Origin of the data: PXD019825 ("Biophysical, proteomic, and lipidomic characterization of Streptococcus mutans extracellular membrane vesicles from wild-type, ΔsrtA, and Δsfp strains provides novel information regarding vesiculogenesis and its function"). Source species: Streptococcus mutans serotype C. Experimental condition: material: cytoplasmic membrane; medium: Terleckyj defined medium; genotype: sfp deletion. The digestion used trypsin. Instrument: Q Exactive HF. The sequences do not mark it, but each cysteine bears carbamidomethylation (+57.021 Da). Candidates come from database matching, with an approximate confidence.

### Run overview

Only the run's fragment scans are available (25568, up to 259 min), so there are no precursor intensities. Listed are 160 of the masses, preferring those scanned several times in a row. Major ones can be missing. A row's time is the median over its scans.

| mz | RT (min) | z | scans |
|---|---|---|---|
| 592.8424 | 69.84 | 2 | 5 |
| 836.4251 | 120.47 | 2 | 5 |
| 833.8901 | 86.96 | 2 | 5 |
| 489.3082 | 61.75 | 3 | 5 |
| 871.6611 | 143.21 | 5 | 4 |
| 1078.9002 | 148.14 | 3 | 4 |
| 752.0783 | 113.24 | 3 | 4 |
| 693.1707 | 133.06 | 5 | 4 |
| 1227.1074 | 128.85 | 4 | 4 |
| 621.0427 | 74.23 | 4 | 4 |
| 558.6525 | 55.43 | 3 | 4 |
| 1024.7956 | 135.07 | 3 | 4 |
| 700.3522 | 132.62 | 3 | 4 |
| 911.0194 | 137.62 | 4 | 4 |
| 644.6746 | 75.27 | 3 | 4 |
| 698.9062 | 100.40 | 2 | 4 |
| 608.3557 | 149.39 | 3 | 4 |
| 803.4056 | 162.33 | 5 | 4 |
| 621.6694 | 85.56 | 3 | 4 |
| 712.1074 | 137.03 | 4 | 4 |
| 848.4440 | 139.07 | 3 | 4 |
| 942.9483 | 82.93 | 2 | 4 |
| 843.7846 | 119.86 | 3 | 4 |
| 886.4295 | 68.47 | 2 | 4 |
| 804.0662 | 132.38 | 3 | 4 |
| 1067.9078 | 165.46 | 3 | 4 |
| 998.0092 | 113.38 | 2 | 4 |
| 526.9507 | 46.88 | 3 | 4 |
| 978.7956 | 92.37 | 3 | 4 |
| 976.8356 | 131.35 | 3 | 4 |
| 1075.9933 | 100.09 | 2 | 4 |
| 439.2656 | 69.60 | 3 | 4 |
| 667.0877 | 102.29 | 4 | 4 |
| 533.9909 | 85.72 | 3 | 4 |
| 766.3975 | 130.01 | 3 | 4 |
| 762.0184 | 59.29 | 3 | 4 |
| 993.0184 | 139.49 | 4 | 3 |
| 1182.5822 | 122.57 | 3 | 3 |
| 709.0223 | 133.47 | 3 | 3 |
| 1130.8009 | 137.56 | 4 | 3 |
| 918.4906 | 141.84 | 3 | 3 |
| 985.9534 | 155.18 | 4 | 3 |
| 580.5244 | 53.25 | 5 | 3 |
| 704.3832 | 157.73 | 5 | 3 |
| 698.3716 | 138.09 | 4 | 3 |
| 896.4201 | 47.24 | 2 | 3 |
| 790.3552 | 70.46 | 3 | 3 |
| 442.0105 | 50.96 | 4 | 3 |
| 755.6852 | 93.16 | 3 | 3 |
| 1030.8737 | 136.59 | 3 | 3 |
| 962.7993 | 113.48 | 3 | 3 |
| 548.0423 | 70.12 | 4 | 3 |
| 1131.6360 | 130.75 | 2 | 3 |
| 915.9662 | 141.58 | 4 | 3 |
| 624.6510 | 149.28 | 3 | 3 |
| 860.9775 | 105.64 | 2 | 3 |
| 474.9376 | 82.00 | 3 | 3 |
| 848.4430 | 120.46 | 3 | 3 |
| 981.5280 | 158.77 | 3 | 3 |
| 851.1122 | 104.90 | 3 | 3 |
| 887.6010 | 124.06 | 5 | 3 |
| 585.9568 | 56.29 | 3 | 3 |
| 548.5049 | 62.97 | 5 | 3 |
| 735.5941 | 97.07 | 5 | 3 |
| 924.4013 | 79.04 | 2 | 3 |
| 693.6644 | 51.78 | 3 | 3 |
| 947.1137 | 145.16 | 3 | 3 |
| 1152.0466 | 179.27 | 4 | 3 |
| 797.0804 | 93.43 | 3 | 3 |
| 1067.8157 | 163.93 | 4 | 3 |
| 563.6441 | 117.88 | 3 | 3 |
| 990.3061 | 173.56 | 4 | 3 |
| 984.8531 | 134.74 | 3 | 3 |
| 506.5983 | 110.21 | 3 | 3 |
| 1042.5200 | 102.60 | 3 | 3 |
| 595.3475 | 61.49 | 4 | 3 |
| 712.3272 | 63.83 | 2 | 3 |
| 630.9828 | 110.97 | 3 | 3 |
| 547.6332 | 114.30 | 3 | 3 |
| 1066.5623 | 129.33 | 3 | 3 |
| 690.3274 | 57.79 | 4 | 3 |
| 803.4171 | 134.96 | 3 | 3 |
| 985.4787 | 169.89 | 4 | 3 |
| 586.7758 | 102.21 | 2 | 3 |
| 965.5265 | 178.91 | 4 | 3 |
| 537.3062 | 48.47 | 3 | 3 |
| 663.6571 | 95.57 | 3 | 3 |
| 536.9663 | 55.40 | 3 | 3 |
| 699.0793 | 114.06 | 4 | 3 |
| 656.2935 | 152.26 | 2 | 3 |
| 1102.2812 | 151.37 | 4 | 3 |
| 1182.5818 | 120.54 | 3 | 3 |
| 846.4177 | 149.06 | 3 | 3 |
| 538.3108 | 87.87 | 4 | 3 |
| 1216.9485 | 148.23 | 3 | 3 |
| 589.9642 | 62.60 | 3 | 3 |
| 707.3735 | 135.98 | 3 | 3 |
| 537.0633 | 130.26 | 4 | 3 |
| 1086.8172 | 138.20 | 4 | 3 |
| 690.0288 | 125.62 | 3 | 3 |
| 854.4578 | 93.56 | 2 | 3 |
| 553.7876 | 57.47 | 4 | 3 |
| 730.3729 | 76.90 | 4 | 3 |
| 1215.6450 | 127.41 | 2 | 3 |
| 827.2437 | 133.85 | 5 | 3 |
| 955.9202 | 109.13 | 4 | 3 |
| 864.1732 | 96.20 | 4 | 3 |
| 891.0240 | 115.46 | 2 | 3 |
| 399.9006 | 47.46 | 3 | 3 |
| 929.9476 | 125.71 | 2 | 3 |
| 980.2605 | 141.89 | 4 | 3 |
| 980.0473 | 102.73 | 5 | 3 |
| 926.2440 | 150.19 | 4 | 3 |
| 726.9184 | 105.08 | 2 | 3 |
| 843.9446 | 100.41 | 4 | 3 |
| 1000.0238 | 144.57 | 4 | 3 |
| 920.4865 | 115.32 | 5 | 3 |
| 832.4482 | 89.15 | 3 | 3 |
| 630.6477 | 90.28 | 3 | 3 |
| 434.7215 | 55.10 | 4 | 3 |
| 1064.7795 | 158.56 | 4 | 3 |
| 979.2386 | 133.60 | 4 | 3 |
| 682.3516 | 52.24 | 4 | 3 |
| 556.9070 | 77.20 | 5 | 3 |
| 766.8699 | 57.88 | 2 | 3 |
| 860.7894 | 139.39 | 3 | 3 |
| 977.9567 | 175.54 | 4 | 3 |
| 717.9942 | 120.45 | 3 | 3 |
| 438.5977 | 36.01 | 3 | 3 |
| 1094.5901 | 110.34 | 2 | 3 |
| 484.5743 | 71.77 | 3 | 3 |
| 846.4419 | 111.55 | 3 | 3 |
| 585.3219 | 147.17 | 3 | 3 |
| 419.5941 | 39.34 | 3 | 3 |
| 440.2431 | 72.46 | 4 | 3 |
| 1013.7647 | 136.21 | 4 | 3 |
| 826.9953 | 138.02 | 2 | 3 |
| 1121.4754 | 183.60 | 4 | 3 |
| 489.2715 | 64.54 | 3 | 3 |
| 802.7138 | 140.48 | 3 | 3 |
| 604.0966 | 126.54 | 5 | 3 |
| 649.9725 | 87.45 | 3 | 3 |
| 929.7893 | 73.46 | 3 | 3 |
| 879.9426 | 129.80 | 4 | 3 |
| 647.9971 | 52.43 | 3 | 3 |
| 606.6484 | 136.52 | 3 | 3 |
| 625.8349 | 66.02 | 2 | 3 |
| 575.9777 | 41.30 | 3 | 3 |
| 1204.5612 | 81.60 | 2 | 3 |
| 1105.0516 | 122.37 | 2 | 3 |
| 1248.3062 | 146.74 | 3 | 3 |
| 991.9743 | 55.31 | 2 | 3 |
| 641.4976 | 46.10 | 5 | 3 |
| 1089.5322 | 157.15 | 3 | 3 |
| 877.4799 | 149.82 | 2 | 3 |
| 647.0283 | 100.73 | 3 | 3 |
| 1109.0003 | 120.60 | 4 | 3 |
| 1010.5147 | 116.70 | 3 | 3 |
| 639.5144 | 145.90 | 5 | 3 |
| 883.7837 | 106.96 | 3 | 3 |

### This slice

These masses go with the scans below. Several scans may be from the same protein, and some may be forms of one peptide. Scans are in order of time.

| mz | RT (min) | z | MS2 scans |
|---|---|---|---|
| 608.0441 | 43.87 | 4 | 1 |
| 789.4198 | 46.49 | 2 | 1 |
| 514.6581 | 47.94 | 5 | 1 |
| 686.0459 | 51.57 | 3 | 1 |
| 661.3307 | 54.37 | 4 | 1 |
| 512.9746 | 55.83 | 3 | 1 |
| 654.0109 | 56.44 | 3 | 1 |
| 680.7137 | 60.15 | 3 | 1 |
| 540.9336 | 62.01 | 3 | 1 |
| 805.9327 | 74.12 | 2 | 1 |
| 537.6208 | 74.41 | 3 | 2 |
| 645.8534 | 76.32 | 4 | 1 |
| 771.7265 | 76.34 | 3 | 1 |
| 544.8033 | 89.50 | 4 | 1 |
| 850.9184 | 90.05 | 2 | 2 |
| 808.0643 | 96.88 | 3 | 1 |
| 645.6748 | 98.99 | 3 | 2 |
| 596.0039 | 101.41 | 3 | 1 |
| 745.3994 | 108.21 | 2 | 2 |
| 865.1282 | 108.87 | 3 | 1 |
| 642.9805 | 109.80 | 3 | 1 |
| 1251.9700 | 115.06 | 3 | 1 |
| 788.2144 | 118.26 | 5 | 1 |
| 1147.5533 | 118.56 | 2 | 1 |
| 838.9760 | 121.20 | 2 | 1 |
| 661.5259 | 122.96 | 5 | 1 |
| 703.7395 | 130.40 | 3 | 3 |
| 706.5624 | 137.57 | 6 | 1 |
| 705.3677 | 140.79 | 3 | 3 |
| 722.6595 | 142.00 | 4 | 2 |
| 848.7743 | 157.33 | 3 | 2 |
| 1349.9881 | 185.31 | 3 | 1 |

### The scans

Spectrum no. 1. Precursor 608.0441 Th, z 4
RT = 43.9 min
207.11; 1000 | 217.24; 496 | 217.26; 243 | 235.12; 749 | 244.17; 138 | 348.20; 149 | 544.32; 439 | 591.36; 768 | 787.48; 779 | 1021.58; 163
Shortlist:
  AYDGDKGPNTGGM(+15.99)GAYAPVPHLPK, probability 60%
Source protein: Phosphoribosylamine--glycine ligase (purD, Q8DWJ7), if the peptide is right
Identified fragments: [(207.11, "a2"), (235.12, "internal-PH"), (244.17, "y2"), (348.20, "internal-PHL"), (544.32, "internal-PVPHL"), (591.36, "y5"), (787.48, "y7"), (1021.58, "y9")]

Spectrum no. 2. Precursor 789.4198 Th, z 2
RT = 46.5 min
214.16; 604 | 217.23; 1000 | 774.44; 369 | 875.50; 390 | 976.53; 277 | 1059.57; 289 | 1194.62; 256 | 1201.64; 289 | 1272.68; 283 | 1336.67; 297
Shortlist:
  QIAAAM(+15.99)TTTAVSGLAR, probability 90%
Source protein: 2-isopropylmalate synthase (leuA, A0AAX1K392)
Identified fragments: [(214.16, "a2"), (774.44, "y8"), (875.50, "y9"), (976.53, "y10"), (1059.57, "y11-CH4SO"), (1194.62, "y12"), (1201.64, "y13-CH4SO"), (1272.68, "y14-CH4SO"), (1336.67, "y14")]

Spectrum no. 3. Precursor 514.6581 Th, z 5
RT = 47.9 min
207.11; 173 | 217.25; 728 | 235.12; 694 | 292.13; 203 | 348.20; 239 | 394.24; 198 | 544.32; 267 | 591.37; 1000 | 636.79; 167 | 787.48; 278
Shortlist:
  RAYDGDKGPNTGGMGAYAPVPHLPK, probability 60%
Source protein: Phosphoribosylamine--glycine ligase (purD, Q8DWJ7), if the peptide is right
Identified fragments: [(235.12, "internal-PH"), (292.13, "internal-GAY"), (348.20, "internal-PHL"), (394.24, "y7++"), (544.32, "internal-PVPHL"), (591.37, "y5"), (636.79, "b13-NH3++"), (787.48, "y7")]

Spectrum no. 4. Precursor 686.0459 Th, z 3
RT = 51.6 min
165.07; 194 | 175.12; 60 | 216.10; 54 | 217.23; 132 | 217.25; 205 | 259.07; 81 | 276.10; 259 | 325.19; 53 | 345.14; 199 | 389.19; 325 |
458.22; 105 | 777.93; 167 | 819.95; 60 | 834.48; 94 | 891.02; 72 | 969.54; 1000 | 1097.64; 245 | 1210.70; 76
Shortlist:
  M(+15.99)QIISQEIKPGQQLATVR, probability 90%
Source protein: GntR family transcriptional regulator (IGS65_002340, A0AAX1K3N4)
Identified fragments: [(175.12, "y1"), (216.10, "internal-SQ"), (259.07, "b2-NH3"), (276.10, "b2"), (325.19, "b3-CH4SO"), (345.14, "internal-SQE"), (389.19, "b3"), (458.22, "internal-ISQE"), (777.93, "y14++"), (834.48, "y15++"), (891.02, "y16++"), (969.54, "y9"), (1097.64, "y10"), (1210.70, "y11")]

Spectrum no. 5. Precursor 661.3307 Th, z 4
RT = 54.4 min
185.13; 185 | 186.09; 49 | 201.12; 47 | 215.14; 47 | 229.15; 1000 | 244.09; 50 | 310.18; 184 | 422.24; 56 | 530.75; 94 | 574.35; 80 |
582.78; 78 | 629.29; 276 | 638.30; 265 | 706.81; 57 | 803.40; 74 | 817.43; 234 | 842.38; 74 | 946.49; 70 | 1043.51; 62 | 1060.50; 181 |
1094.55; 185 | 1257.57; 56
Shortlist:
  TWQHLHQESQPPLNENELNSIK, probability 90%
Source protein: Pantothenate kinase (coaA, Q8DU31)
Identified fragments: [(201.12, "internal-SI"), (244.09, "internal-NE"), (422.24, "internal-PPLN"), (530.75, "b8++"), (574.35, "y5"), (629.29, "b10-H2O++"), (638.30, "b10++"), (803.40, "b6"), (817.43, "y7"), (946.49, "y8"), (1043.51, "y9-NH3"), (1060.50, "b8"), (1257.57, "b10-H2O")]

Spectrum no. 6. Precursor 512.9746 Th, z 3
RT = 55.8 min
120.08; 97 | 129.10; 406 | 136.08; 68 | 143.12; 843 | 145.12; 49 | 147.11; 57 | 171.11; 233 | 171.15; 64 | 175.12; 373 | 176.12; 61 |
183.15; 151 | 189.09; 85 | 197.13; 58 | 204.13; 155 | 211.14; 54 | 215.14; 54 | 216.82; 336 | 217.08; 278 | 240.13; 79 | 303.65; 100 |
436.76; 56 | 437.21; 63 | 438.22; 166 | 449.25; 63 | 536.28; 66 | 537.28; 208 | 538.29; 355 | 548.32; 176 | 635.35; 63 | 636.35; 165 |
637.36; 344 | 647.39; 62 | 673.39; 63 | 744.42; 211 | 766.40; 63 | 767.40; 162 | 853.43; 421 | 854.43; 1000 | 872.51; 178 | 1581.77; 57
Shortlist:
  QGAPIVVKADGLALGK, probability 90%
Source protein: Phosphoribosylamine--glycine ligase (purD, Q8DWJ7)
Identified fragments: [(129.10, "y1-H2O"), (147.11, "y1"), (204.13, "y2"), (436.76, "y9++"), (449.25, "b5-H2O"), (548.32, "b6-H2O"), (647.39, "b7-H2O"), (673.39, "y7"), (744.42, "y8"), (872.51, "y9")]

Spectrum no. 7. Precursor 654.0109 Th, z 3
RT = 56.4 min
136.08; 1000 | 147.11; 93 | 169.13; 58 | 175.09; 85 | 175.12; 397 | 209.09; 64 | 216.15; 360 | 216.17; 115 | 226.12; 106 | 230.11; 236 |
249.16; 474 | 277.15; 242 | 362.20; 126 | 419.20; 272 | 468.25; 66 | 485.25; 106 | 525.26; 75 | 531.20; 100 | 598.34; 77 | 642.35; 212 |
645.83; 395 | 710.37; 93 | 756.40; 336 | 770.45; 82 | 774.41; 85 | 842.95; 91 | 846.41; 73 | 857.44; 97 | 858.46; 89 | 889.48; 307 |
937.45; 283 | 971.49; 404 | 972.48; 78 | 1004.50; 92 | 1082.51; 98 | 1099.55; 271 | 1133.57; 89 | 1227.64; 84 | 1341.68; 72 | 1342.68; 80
Shortlist:
  IYTQLNKQNTTGLFYR, probability 90%
Source protein: Phosphoribosylamine--glycine ligase (purD, Q8DWJ7)
Identified fragments: [(136.08, "immonium Y"), (175.12, "y1"), (230.11, "internal-TQ"), (249.16, "a2"), (277.15, "b2"), (485.25, "y3"), (598.34, "y4"), (756.40, "y6"), (857.44, "y7"), (971.49, "y8"), (1082.51, "y9-NH3"), (1099.55, "y9"), (1227.64, "y10"), (1341.68, "y11"), (1342.68, "y11 13C")]

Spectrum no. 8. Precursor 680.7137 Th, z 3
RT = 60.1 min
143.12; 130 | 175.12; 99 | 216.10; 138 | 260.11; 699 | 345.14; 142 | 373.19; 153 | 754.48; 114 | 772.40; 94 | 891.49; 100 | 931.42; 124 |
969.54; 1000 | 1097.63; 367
Compared with scan 4, the neutral mass is about 16.00 Da lighter. Shared peaks include scan 4's y1, y9 and y10. Moved by the same mass: scan 4's b2 to 260.11, b3 to 373.19.
Shortlist:
  MQIISQEIKPGQQLATVR, probability 90%
Source protein: GntR family transcriptional regulator (IGS65_002340, A0AAX1K3N4)
Identified fragments: [(175.12, "y1"), (216.10, "internal-SQ"), (260.11, "b2"), (345.14, "internal-SQE"), (373.19, "b3"), (969.54, "y9"), (1097.63, "y10")]

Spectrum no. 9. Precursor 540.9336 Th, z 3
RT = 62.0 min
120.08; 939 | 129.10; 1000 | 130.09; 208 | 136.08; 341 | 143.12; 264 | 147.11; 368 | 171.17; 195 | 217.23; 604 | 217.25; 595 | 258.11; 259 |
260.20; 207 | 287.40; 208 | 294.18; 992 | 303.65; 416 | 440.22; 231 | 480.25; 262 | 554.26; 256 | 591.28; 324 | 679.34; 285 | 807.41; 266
Shortlist:
  QENISLEQAQADFK, probability 90%
Source protein: Copper-exporting P-type ATPase (copA, Q8DVP6)
Identified fragments: [(120.08, "immonium F"), (129.10, "y1-H2O"), (130.09, "y1-NH3"), (147.11, "y1"), (258.11, "b2"), (294.18, "y2"), (480.25, "y4"), (554.26, "b5-H2O"), (591.28, "y5-NH3"), (679.34, "y6"), (807.41, "y7")]

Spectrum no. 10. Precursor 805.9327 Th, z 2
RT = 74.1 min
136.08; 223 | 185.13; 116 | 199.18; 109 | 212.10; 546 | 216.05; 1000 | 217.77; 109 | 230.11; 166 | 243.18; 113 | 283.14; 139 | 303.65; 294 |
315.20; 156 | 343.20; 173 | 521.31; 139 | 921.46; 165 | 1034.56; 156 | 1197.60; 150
Shortlist:
  ASAIAYINANTFVQK, probability 90%
Source protein: 2-isopropylmalate synthase (leuA, A0AAX1K392)
Identified fragments: [(136.08, "immonium Y"), (185.13, "internal-AI"), (212.10, "b3-H2O"), (230.11, "b3"), (315.20, "a4"), (343.20, "b4"), (521.31, "y4"), (921.46, "y8"), (1034.56, "y9"), (1197.60, "y10")]

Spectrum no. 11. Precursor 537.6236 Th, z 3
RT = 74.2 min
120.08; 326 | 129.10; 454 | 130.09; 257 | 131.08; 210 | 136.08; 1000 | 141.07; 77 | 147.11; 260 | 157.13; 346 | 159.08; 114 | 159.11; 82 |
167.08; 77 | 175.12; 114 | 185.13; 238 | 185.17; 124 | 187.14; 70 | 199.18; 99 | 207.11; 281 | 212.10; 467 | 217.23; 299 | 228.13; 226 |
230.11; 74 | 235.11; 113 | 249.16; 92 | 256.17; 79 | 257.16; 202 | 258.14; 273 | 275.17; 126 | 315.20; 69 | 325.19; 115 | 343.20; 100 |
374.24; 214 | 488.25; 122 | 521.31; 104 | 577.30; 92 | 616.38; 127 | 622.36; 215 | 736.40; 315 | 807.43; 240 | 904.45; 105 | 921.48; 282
The same neutral mass as scan 10, in a different charge state and at about the same time. Shared peaks include that scan's b3, b4, y4 and y8.
Shortlist:
  ASAIAYINANTFVQK, probability 99%
Source protein: 2-isopropylmalate synthase (leuA, A0AAX1K392)
Identified fragments: [(120.08, "immonium F"), (129.10, "y1-H2O"), (130.09, "y1-NH3"), (131.08, "a2"), (136.08, "immonium Y"), (141.07, "b2-H2O"), (147.11, "y1"), (157.13, "internal-AI-CO"), (159.08, "b2"), (185.13, "internal-AI"), (207.11, "internal-AY-CO"), (212.10, "b3-H2O"), (228.13, "internal-IN"), (230.11, "b3"), (235.11, "internal-AY"), (256.17, "internal-AIA"), (257.16, "y2-H2O"), (258.14, "y2-NH3"), (275.17, "y2"), (315.20, "a4"), (325.19, "b4-H2O"), (343.20, "b4"), (374.24, "y3"), (521.31, "y4"), (577.30, "b6"), (622.36, "y5"), (736.40, "y6"), (807.43, "y7"), (904.45, "y8-NH3"), (921.48, "y8")]

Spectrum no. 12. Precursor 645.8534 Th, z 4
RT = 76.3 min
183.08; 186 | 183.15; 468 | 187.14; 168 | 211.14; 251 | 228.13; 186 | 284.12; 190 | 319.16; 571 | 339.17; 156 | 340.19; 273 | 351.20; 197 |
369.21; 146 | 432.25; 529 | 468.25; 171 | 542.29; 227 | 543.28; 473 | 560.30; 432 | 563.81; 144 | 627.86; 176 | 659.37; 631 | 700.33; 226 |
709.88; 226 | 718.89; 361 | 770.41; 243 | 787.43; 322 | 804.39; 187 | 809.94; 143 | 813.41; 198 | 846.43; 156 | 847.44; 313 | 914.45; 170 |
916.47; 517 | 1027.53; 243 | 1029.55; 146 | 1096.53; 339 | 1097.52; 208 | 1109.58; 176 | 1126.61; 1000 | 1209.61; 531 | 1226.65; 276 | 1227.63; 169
Shortlist:
  EATLIRDGEEIKVPIEQVQIGDK, probability 90%
Source protein: Copper-exporting P-type ATPase (copA, Q8DVP6)
Identified fragments: [(183.08, "b2-H2O"), (183.15, "internal-PI-CO"), (211.14, "internal-PI"), (228.13, "internal-QV"), (284.12, "b3-H2O"), (319.16, "y3"), (340.19, "internal-PIE"), (432.25, "y4"), (468.25, "internal-PIEQ"), (542.29, "y5-H2O"), (543.28, "y5-NH3"), (560.30, "y5"), (563.81, "y10++"), (659.37, "y6"), (718.89, "b13-H2O++"), (770.41, "y7-NH3"), (787.43, "y7"), (916.47, "y8"), (1029.55, "y9"), (1096.53, "b10-H2O"), (1097.52, "b10-NH3"), (1109.58, "y10-NH3"), (1126.61, "y10"), (1209.61, "b11-H2O"), (1227.63, "b11")]

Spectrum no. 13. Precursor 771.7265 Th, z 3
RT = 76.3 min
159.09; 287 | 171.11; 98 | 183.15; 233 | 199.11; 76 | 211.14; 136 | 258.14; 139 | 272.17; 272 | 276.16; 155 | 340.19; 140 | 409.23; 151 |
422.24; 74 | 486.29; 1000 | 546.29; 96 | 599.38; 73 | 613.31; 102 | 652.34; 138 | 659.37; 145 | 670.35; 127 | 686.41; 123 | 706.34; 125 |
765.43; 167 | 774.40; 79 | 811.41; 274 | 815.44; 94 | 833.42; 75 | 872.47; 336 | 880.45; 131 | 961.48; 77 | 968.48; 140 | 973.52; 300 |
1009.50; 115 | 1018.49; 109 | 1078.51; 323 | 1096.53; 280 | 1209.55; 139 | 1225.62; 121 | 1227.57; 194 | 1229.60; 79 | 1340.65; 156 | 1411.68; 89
Shortlist:
  VLSGHSAIDESMLTGESIPIEK, probability 99%
Source protein: Copper-exporting P-type ATPase (copA, Q8DVP6)
Identified fragments: [(183.15, "internal-IP-CO"), (211.14, "internal-IP"), (258.14, "y2-H2O"), (276.16, "y2"), (340.19, "internal-PIE"), (486.29, "y4"), (599.38, "y5"), (652.34, "b7"), (686.41, "y6"), (765.43, "b8"), (872.47, "y8"), (880.45, "b9"), (973.52, "y9"), (1009.50, "b10"), (1078.51, "b11-H2O"), (1096.53, "b11"), (1209.55, "b12-H2O"), (1227.57, "b12"), (1340.65, "b13")]

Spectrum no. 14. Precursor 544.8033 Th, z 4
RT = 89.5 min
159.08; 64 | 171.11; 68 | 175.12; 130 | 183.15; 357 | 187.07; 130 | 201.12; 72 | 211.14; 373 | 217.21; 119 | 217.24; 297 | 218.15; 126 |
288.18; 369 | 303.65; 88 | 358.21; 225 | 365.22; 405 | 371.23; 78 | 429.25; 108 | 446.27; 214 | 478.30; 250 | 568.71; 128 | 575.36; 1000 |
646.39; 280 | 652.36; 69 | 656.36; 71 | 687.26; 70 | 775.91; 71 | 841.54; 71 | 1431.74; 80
Shortlist:
  LKELKLDFEEGEVAPLFAK, probability 90%
Source protein: 2-isopropylmalate synthase (leuA, A0AAX1K392)
Identified fragments: [(159.08, "internal-EG-CO"), (171.11, "internal-VA"), (183.15, "internal-PL-CO"), (187.07, "internal-EG"), (201.12, "y2-NH3"), (211.14, "internal-PL"), (218.15, "y2"), (288.18, "y5++"), (358.21, "internal-PLF"), (365.22, "y3"), (371.23, "b3"), (429.25, "y8-NH3++"), (478.30, "y4"), (575.36, "y5"), (646.39, "y6"), (1431.74, "b12")]

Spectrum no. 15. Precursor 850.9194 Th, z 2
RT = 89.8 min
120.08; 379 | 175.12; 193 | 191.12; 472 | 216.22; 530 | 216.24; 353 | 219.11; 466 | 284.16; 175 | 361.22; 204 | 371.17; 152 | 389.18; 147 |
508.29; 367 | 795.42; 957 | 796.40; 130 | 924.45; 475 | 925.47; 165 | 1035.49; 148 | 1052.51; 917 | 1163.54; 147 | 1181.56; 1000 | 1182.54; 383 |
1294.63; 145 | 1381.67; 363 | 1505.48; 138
Shortlist:
  AFTSLEQEGMVFSVR, probability 99%
Source protein: GntR family transcriptional regulator (IGS65_002340, A0AAX1K3N4)
Identified fragments: [(120.08, "immonium F"), (175.12, "y1"), (191.12, "a2"), (219.11, "b2"), (361.22, "y3"), (389.18, "b4-H2O"), (508.29, "y4"), (795.42, "y7"), (924.45, "y8"), (1035.49, "y9-NH3"), (1052.51, "y9"), (1163.54, "y10-H2O"), (1181.56, "y10"), (1294.63, "y11"), (1381.67, "y12")]

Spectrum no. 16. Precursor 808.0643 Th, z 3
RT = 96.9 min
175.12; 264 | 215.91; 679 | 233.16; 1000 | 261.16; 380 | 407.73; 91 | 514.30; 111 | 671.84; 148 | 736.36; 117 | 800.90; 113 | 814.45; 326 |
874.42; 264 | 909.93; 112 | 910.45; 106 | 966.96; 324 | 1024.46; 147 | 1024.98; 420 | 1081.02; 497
Shortlist: not identified

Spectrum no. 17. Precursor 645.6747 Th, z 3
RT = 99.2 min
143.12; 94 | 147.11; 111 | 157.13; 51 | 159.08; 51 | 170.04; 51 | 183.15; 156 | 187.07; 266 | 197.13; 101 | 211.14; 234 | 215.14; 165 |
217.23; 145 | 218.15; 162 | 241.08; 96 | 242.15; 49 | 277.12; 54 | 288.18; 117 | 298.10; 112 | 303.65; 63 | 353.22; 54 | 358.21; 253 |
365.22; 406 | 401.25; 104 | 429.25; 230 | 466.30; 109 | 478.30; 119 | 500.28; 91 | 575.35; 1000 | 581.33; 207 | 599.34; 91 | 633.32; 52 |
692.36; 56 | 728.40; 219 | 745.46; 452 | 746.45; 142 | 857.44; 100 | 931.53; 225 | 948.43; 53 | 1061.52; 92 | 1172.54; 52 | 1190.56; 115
Against scan 14, the neutral mass is about 241.18 Da lighter. The peaks in common include that scan's y2, y3, y4, y5 and y5++. Shifted by that mass: scan 14's b12 to 1190.56 (b10 here).
Shortlist:
  ELKLDFEEGEVAPLFAK, probability 99%
Source protein: 2-isopropylmalate synthase (leuA, A0AAX1K392)
Identified fragments: [(147.11, "y1"), (159.08, "internal-EG-CO"), (183.15, "internal-PL-CO"), (187.07, "internal-EG"), (211.14, "internal-PL"), (215.14, "a2"), (218.15, "y2"), (277.12, "internal-FE"), (288.18, "y5++"), (353.22, "b3-H2O"), (358.21, "internal-PLF"), (365.22, "y3"), (429.25, "y8-NH3++"), (466.30, "b4-H2O"), (478.30, "y4"), (575.35, "y5"), (581.33, "b5-H2O"), (599.34, "b5"), (728.40, "b6-H2O"), (745.46, "y7"), (857.44, "b7-H2O"), (931.53, "y9"), (1061.52, "b9"), (1172.54, "b10-H2O"), (1190.56, "b10")]

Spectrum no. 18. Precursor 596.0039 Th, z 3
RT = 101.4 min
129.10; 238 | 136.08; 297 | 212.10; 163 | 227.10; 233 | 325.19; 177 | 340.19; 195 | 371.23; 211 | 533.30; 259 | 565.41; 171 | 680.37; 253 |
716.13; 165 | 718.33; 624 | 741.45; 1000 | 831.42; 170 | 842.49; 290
Shortlist:
  NPLTYEIITPELVGVK, probability 90%
Source protein: 2-isopropylmalate synthase (leuA, A0AAX1K392)
Identified fragments: [(129.10, "y1-H2O"), (136.08, "immonium Y"), (212.10, "b2"), (227.10, "internal-PE"), (325.19, "b3"), (340.19, "internal-PEL"), (371.23, "y7++"), (718.33, "b6"), (741.45, "y7"), (831.42, "b7"), (842.49, "y8")]

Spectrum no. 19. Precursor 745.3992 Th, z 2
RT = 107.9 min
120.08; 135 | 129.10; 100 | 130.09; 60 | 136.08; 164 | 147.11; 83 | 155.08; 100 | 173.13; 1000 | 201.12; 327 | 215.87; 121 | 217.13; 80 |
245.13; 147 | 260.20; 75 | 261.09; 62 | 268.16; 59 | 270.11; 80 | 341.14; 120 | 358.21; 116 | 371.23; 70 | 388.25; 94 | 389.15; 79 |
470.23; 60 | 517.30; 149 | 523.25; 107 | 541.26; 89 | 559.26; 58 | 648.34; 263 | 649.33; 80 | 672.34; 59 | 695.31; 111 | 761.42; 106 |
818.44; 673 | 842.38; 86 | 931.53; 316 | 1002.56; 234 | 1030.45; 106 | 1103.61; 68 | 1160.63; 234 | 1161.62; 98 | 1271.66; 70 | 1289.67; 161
Shortlist:
  SIEGTALGIMEQLK, probability 99%
Source protein: Phosphate acyltransferase (plsX, Q8DWL9)
Identified fragments: [(129.10, "y1-H2O"), (130.09, "y1-NH3"), (147.11, "y1"), (173.13, "a2"), (201.12, "b2"), (260.20, "y2"), (261.09, "internal-ME"), (371.23, "y3-NH3"), (388.25, "y3"), (389.15, "internal-MEQ"), (470.23, "b5-H2O"), (517.30, "y4"), (541.26, "b6-H2O"), (648.34, "y5"), (761.42, "y6"), (818.44, "y7"), (931.53, "y8"), (1002.56, "y9"), (1103.61, "y10"), (1160.63, "y11"), (1271.66, "y12-H2O"), (1289.67, "y12")]

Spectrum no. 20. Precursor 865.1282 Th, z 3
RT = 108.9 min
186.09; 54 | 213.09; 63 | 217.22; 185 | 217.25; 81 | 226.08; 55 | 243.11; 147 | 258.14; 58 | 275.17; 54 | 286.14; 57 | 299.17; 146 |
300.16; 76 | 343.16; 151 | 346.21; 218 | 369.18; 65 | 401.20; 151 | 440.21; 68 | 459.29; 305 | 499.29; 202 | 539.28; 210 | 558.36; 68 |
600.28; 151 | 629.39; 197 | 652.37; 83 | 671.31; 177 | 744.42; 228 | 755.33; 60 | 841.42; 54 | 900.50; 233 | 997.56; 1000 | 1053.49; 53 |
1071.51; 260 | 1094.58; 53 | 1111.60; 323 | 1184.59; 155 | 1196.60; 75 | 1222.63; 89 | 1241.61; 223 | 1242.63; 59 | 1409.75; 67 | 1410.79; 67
Shortlist:
  VAETPSGMLNAIGLQNPGVDAVIAQK, probability 99%
Source protein: Dihydroorotate dehydrogenase (pyrD, A0AAX1K3T9)
Identified fragments: [(186.09, "internal-NA"), (243.11, "internal-QN"), (258.14, "y2-NH3"), (275.17, "y2"), (286.14, "internal-TPS"), (299.17, "internal-LNA"), (300.16, "b3"), (343.16, "internal-TPSG"), (346.21, "y3"), (369.18, "internal-PGVD"), (401.20, "b4"), (440.21, "internal-PGVDA"), (459.29, "y4"), (499.29, "y10++"), (539.28, "internal-PGVDAV"), (558.36, "y5"), (600.28, "internal-PSGMLN"), (629.39, "y6"), (744.42, "y7"), (755.33, "b8-H2O"), (900.50, "y9"), (997.56, "y10"), (1053.49, "b11-H2O"), (1071.51, "b11"), (1094.58, "y11-NH3"), (1111.60, "y11"), (1184.59, "b12"), (1222.63, "y12-NH3"), (1241.61, "b13")]

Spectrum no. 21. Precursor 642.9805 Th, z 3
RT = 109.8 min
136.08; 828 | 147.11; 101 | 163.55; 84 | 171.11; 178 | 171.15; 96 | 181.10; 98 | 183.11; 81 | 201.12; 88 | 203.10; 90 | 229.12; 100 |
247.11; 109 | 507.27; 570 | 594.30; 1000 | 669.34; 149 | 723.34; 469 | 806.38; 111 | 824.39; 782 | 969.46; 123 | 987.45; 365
Shortlist: no peptide assigned
Several fragments fit a peptide of similar m/z: GNPTLEVEVYTESGAFGR (3+), giving y5 507.27, y6 594.30, y7 723.34, y8 824.39, y9 987.45

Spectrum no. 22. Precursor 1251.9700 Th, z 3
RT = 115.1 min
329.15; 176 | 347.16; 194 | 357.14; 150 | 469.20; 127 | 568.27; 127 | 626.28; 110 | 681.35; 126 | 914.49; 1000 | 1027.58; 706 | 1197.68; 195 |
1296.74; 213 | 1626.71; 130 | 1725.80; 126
Shortlist:
  ISTSASEVEVTSDESTIEQIDHVVAVLPENQVLSK, probability 60%
Source protein: YbbR-like domain-containing protein (SMU_1427c, Q8DTC5), if the peptide is right
Identified fragments: [(347.16, "internal-STSA"), (469.20, "internal-PENQ"), (568.27, "internal-PENQV"), (914.49, "y8"), (1027.58, "y9"), (1197.68, "y11"), (1296.74, "y12")]

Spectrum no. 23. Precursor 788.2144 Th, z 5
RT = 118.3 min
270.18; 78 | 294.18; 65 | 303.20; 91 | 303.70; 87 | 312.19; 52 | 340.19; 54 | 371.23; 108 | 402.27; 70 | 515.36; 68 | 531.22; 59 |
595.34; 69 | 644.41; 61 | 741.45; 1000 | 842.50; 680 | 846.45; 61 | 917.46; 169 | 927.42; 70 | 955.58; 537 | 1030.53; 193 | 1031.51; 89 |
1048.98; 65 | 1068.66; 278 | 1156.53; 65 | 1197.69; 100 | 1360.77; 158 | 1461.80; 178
Compared with scan 18, the neutral mass is about 2151.05 Da heavier. Shared peaks include that scan's y7, y7++ and y8.
Shortlist:
  AVVGGNAFSHESGIHQDGFLKNPLTYEIITPELVGVK, probability 90%
Source protein: 2-isopropylmalate synthase (leuA, A0AAX1K392)
Identified fragments: [(270.18, "b3"), (294.18, "internal-PLT-H2O"), (303.20, "y3"), (312.19, "internal-PLT"), (340.19, "internal-PEL"), (371.23, "y7++"), (402.27, "y4"), (515.36, "y5"), (741.45, "y7"), (842.50, "y8"), (955.58, "y9"), (1068.66, "y10"), (1156.53, "b12"), (1197.69, "y11"), (1360.77, "y12"), (1461.80, "y13")]

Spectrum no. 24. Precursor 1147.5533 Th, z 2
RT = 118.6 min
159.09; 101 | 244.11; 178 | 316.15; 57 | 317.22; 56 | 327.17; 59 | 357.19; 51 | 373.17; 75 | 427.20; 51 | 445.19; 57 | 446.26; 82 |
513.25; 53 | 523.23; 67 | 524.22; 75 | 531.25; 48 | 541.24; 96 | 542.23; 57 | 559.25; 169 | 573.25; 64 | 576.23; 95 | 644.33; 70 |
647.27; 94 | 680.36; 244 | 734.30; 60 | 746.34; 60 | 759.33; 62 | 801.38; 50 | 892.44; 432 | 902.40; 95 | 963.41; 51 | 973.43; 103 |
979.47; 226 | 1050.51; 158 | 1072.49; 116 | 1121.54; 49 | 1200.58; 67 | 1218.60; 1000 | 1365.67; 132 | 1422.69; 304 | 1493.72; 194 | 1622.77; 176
Shortlist:
  WGISDIEAGFPAASPDSFEAVK, probability 99%
Source protein: 2-isopropylmalate synthase (leuA, A0AAX1K392)
Identified fragments: [(159.09, "immonium W"), (244.11, "b2"), (316.15, "internal-ISD"), (317.22, "y3"), (327.17, "internal-PAAS"), (357.19, "b3"), (373.17, "internal-GISD"), (445.19, "internal-SDIE"), (446.26, "y4"), (531.25, "a5"), (541.24, "b5-H2O"), (559.25, "b5"), (576.23, "internal-PDSFE"), (647.27, "internal-PDSFEA"), (680.36, "y6"), (801.38, "b7"), (892.44, "y8"), (979.47, "y9"), (1050.51, "y10"), (1121.54, "y11"), (1200.58, "y12-H2O"), (1218.60, "y12"), (1365.67, "y13"), (1422.69, "y14"), (1493.72, "y15"), (1622.77, "y16")]

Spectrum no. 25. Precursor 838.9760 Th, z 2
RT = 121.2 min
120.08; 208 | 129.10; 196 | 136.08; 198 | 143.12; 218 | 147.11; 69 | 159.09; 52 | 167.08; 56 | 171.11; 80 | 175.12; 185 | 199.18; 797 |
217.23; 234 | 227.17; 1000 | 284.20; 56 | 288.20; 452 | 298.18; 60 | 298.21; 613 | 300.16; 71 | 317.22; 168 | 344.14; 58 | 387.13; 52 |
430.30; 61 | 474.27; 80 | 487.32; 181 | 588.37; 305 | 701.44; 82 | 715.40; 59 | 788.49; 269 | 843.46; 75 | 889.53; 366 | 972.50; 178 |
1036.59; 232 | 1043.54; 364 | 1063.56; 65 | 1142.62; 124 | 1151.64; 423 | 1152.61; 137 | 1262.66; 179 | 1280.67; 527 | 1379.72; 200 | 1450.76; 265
Shortlist:
  LLAVEDFTSLTGLGLK, probability 99%
Source protein: Copper-exporting P-type ATPase (copA, Q8DVP6)
Identified fragments: [(120.08, "immonium F"), (129.10, "y1-H2O"), (143.12, "internal-AV-CO"), (147.11, "y1"), (171.11, "internal-AV"), (199.18, "a2"), (227.17, "b2"), (284.20, "internal-LAV"), (298.21, "b3"), (300.16, "internal-AVE"), (317.22, "y3"), (344.14, "internal-VED"), (430.30, "y4"), (487.32, "y5"), (588.37, "y6"), (788.49, "y8"), (889.53, "y9"), (1036.59, "y10"), (1151.64, "y11"), (1262.66, "y12-H2O"), (1280.67, "y12"), (1379.72, "y13"), (1450.76, "y14")]

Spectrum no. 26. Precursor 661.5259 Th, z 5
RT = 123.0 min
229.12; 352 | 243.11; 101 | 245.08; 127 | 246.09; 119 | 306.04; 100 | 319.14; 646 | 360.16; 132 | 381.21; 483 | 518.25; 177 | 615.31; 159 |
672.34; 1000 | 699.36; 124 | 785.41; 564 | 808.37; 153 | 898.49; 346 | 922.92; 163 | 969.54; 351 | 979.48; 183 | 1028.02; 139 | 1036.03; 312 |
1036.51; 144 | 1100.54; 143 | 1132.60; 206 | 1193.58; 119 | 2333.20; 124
Shortlist:
  GFNMLDLGANAENTAHHLHQYAILGSFYAK, probability 90%
Source protein: Phosphate acyltransferase (plsX, Q8DWL9)
Identified fragments: [(229.12, "internal-LD"), (243.11, "internal-GAN"), (246.09, "internal-NM"), (319.14, "b3"), (360.16, "internal-MLD"), (381.21, "y3"), (615.31, "y5"), (672.34, "y6"), (699.36, "y12++"), (785.41, "y7"), (898.49, "y8"), (969.54, "y9"), (1036.03, "y18++"), (1100.54, "y19++"), (1132.60, "y10")]

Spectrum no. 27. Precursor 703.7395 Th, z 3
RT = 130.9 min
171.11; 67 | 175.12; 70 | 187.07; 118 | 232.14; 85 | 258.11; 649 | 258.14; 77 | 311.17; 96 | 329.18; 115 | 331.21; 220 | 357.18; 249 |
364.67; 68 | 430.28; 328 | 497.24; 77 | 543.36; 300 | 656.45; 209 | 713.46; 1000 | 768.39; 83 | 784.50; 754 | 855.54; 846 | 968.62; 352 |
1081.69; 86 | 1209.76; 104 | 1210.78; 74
Shortlist:
  ADAVLSAGNTGALLAAGLLVVGR, probability 99%
Source protein: Phosphate acyltransferase (plsX, Q8DWL9)
Identified fragments: [(171.11, "internal-AV"), (175.12, "y1"), (187.07, "b2"), (232.14, "y2"), (258.11, "b3"), (329.18, "a4"), (331.21, "y3"), (357.18, "b4"), (430.28, "y4"), (543.36, "y5"), (656.45, "y6"), (713.46, "y7"), (784.50, "y8"), (855.54, "y9"), (968.62, "y10"), (1081.69, "y11"), (1209.76, "y13")]

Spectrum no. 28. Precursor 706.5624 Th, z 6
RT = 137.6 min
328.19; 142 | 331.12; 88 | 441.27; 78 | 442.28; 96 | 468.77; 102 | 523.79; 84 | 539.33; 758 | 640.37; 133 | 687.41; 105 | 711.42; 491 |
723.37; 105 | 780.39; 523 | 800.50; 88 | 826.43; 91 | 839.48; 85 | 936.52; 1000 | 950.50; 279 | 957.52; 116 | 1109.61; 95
Shortlist: no reliable match

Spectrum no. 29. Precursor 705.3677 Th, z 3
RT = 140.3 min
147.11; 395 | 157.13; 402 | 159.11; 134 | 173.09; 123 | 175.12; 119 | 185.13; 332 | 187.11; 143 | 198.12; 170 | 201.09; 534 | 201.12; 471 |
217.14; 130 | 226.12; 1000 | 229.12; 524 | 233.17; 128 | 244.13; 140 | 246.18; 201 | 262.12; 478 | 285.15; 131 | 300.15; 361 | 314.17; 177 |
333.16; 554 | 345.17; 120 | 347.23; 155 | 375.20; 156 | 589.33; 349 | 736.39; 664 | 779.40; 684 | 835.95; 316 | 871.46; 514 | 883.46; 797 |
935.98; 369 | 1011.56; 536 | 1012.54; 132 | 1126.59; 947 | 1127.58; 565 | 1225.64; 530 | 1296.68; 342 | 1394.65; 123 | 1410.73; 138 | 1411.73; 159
Shortlist:
  GSVEAIFNAVDKFFNQTVK, probability 99%
Source protein: 2-isopropylmalate synthase (leuA, A0AAX1K392)
Identified fragments: [(147.11, "y1"), (157.13, "internal-AI-CO"), (159.11, "internal-SV-CO"), (173.09, "internal-EA-CO"), (185.13, "internal-AI"), (187.11, "internal-SV"), (201.09, "internal-EA"), (201.12, "internal-TV"), (226.12, "b3-H2O"), (229.12, "internal-VE"), (244.13, "b3"), (246.18, "y2"), (262.12, "internal-FN"), (285.15, "internal-NAV"), (300.15, "internal-VEA"), (314.17, "internal-EAI"), (333.16, "internal-FNA"), (347.23, "y3"), (375.20, "internal-IFN"), (589.33, "y5"), (736.39, "y6"), (779.40, "y13++"), (835.95, "y14++"), (871.46, "y15++"), (883.46, "y7"), (935.98, "y16++"), (1011.56, "y8"), (1126.59, "y9"), (1225.64, "y10"), (1296.68, "y11"), (1410.73, "y12"), (1411.73, "y12 13C")]

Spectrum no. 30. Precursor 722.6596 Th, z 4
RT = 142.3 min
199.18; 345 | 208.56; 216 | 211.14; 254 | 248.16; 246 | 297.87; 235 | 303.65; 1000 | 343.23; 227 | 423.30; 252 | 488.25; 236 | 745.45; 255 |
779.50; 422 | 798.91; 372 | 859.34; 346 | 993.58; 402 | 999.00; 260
Shortlist:
  KVPIIVELTGQINSSLSDIRYELATK, probability 60%
Source protein: YbbR-like domain-containing protein (SMU_1427c, Q8DTC5), if the peptide is right
Identified fragments: [(211.14, "b2-NH3"), (248.16, "y2"), (423.30, "internal-VPII"), (779.50, "b7"), (798.91, "y14++"), (993.58, "y8")]

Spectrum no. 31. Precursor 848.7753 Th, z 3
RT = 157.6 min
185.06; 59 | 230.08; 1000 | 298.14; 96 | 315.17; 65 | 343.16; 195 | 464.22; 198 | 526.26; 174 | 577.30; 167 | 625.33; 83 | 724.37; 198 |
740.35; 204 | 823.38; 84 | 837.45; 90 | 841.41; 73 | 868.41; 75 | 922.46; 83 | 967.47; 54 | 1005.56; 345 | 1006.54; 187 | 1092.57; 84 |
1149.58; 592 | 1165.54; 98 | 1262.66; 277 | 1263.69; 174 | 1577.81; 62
Shortlist: none found

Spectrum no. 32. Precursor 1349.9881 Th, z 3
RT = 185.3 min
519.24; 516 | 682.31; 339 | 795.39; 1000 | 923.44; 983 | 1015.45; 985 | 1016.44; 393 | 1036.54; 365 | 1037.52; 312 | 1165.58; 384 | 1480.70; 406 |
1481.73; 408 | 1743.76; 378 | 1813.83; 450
Shortlist:
  IAVDAMGGDNAPQAIVEGVNQALADFSDIEIQLYGDEAK, probability 60%
Source protein: Phosphate acyltransferase (plsX, Q8DWL9), if the peptide is right
Identified fragments: [(519.24, "y5"), (682.31, "y6"), (795.39, "y7"), (923.44, "y8"), (1015.45, "b11"), (1036.54, "y9"), (1165.58, "y10"), (1480.70, "y13"), (1813.83, "y16")]

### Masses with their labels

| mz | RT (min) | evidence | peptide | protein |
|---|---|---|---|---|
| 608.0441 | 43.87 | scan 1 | AYDGDKGPNTGGM(+15.99)GAYAPVPHLPK (uncertain) | purD, if the peptide is right |
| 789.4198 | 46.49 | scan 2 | QIAAAM(+15.99)TTTAVSGLAR | leuA |
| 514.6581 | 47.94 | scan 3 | RAYDGDKGPNTGGMGAYAPVPHLPK (uncertain) | purD, if the peptide is right |
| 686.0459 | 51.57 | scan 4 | M(+15.99)QIISQEIKPGQQLATVR | GntR family transcriptional regulator (A0AAX1K3N4) |
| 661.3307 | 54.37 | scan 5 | TWQHLHQESQPPLNENELNSIK | coaA |
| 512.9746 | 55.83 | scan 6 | QGAPIVVKADGLALGK | purD |
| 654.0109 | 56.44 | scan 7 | IYTQLNKQNTTGLFYR | purD |
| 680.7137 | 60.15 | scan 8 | MQIISQEIKPGQQLATVR | GntR family transcriptional regulator (A0AAX1K3N4) |
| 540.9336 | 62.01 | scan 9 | QENISLEQAQADFK | copA |
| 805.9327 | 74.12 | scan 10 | ASAIAYINANTFVQK | leuA |
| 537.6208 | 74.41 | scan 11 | ASAIAYINANTFVQK | leuA |
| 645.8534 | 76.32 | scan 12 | EATLIRDGEEIKVPIEQVQIGDK | copA |
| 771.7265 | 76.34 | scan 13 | VLSGHSAIDESMLTGESIPIEK | copA |
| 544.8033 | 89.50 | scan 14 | LKELKLDFEEGEVAPLFAK | leuA |
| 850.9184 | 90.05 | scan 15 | AFTSLEQEGMVFSVR | GntR family transcriptional regulator (A0AAX1K3N4) |
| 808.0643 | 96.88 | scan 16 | no label | - |
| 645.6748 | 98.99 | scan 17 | ELKLDFEEGEVAPLFAK | leuA |
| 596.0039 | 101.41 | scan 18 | NPLTYEIITPELVGVK | leuA |
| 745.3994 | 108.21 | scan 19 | SIEGTALGIMEQLK | plsX |
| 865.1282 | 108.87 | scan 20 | VAETPSGMLNAIGLQNPGVDAVIAQK | pyrD |
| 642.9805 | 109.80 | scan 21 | no label | - |
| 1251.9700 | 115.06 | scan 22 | ISTSASEVEVTSDESTIEQIDHVVAVLPENQVLSK (uncertain) | YbbR-like domain-containing protein (Q8DTC5), if the peptide is right |
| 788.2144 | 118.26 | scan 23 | AVVGGNAFSHESGIHQDGFLKNPLTYEIITPELVGVK | leuA |
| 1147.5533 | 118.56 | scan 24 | WGISDIEAGFPAASPDSFEAVK | leuA |
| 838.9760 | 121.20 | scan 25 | LLAVEDFTSLTGLGLK | copA |
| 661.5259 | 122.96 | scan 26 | GFNMLDLGANAENTAHHLHQYAILGSFYAK | plsX |
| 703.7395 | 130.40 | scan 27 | ADAVLSAGNTGALLAAGLLVVGR | plsX |
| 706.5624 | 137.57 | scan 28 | no label | - |
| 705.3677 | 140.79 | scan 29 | GSVEAIFNAVDKFFNQTVK | leuA |
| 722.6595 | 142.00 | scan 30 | KVPIIVELTGQINSSLSDIRYELATK (uncertain) | YbbR-like domain-containing protein (Q8DTC5), if the peptide is right |
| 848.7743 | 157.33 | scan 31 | no label | - |
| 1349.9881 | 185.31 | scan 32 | IAVDAMGGDNAPQAIVEGVNQALADFSDIEIQLYGDEAK (uncertain) | plsX, if the peptide is right |

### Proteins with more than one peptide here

- Scans 2, 10, 11, 14, 17, 18, 23, 24 and 29: 8 peptides of 2-isopropylmalate synthase (leuA, A0AAX1K392). These scans cover residues 37-74, 285-321, 340-358, 426-444 and 488-502 of its 521 residues.
- Scans 4, 8 and 15: 2 peptides of GntR family transcriptional regulator (IGS65_002340, A0AAX1K3N4). These scans cover residues 21-38 and 54-68 of its 123 residues.
- Scans 6 and 7: 2 peptides of Phosphoribosylamine--glycine ligase (purD, Q8DWJ7). These scans cover residues 137-152 and 396-411 of its 419 residues. Scans 1 and 3 may belong here too.
- Scans 9, 12, 13 and 25: 4 peptides of Copper-exporting P-type ATPase (copA, Q8DVP6). These scans cover residues 235-257, 272-293, 487-502 and 520-533 of its 742 residues.
- Scans 19, 26 and 27: 3 peptides of Phosphate acyltransferase (plsX, Q8DWL9). These scans cover residues 92-114, 134-163 and 234-247 of its 332 residues. Scan 32 may belong here too.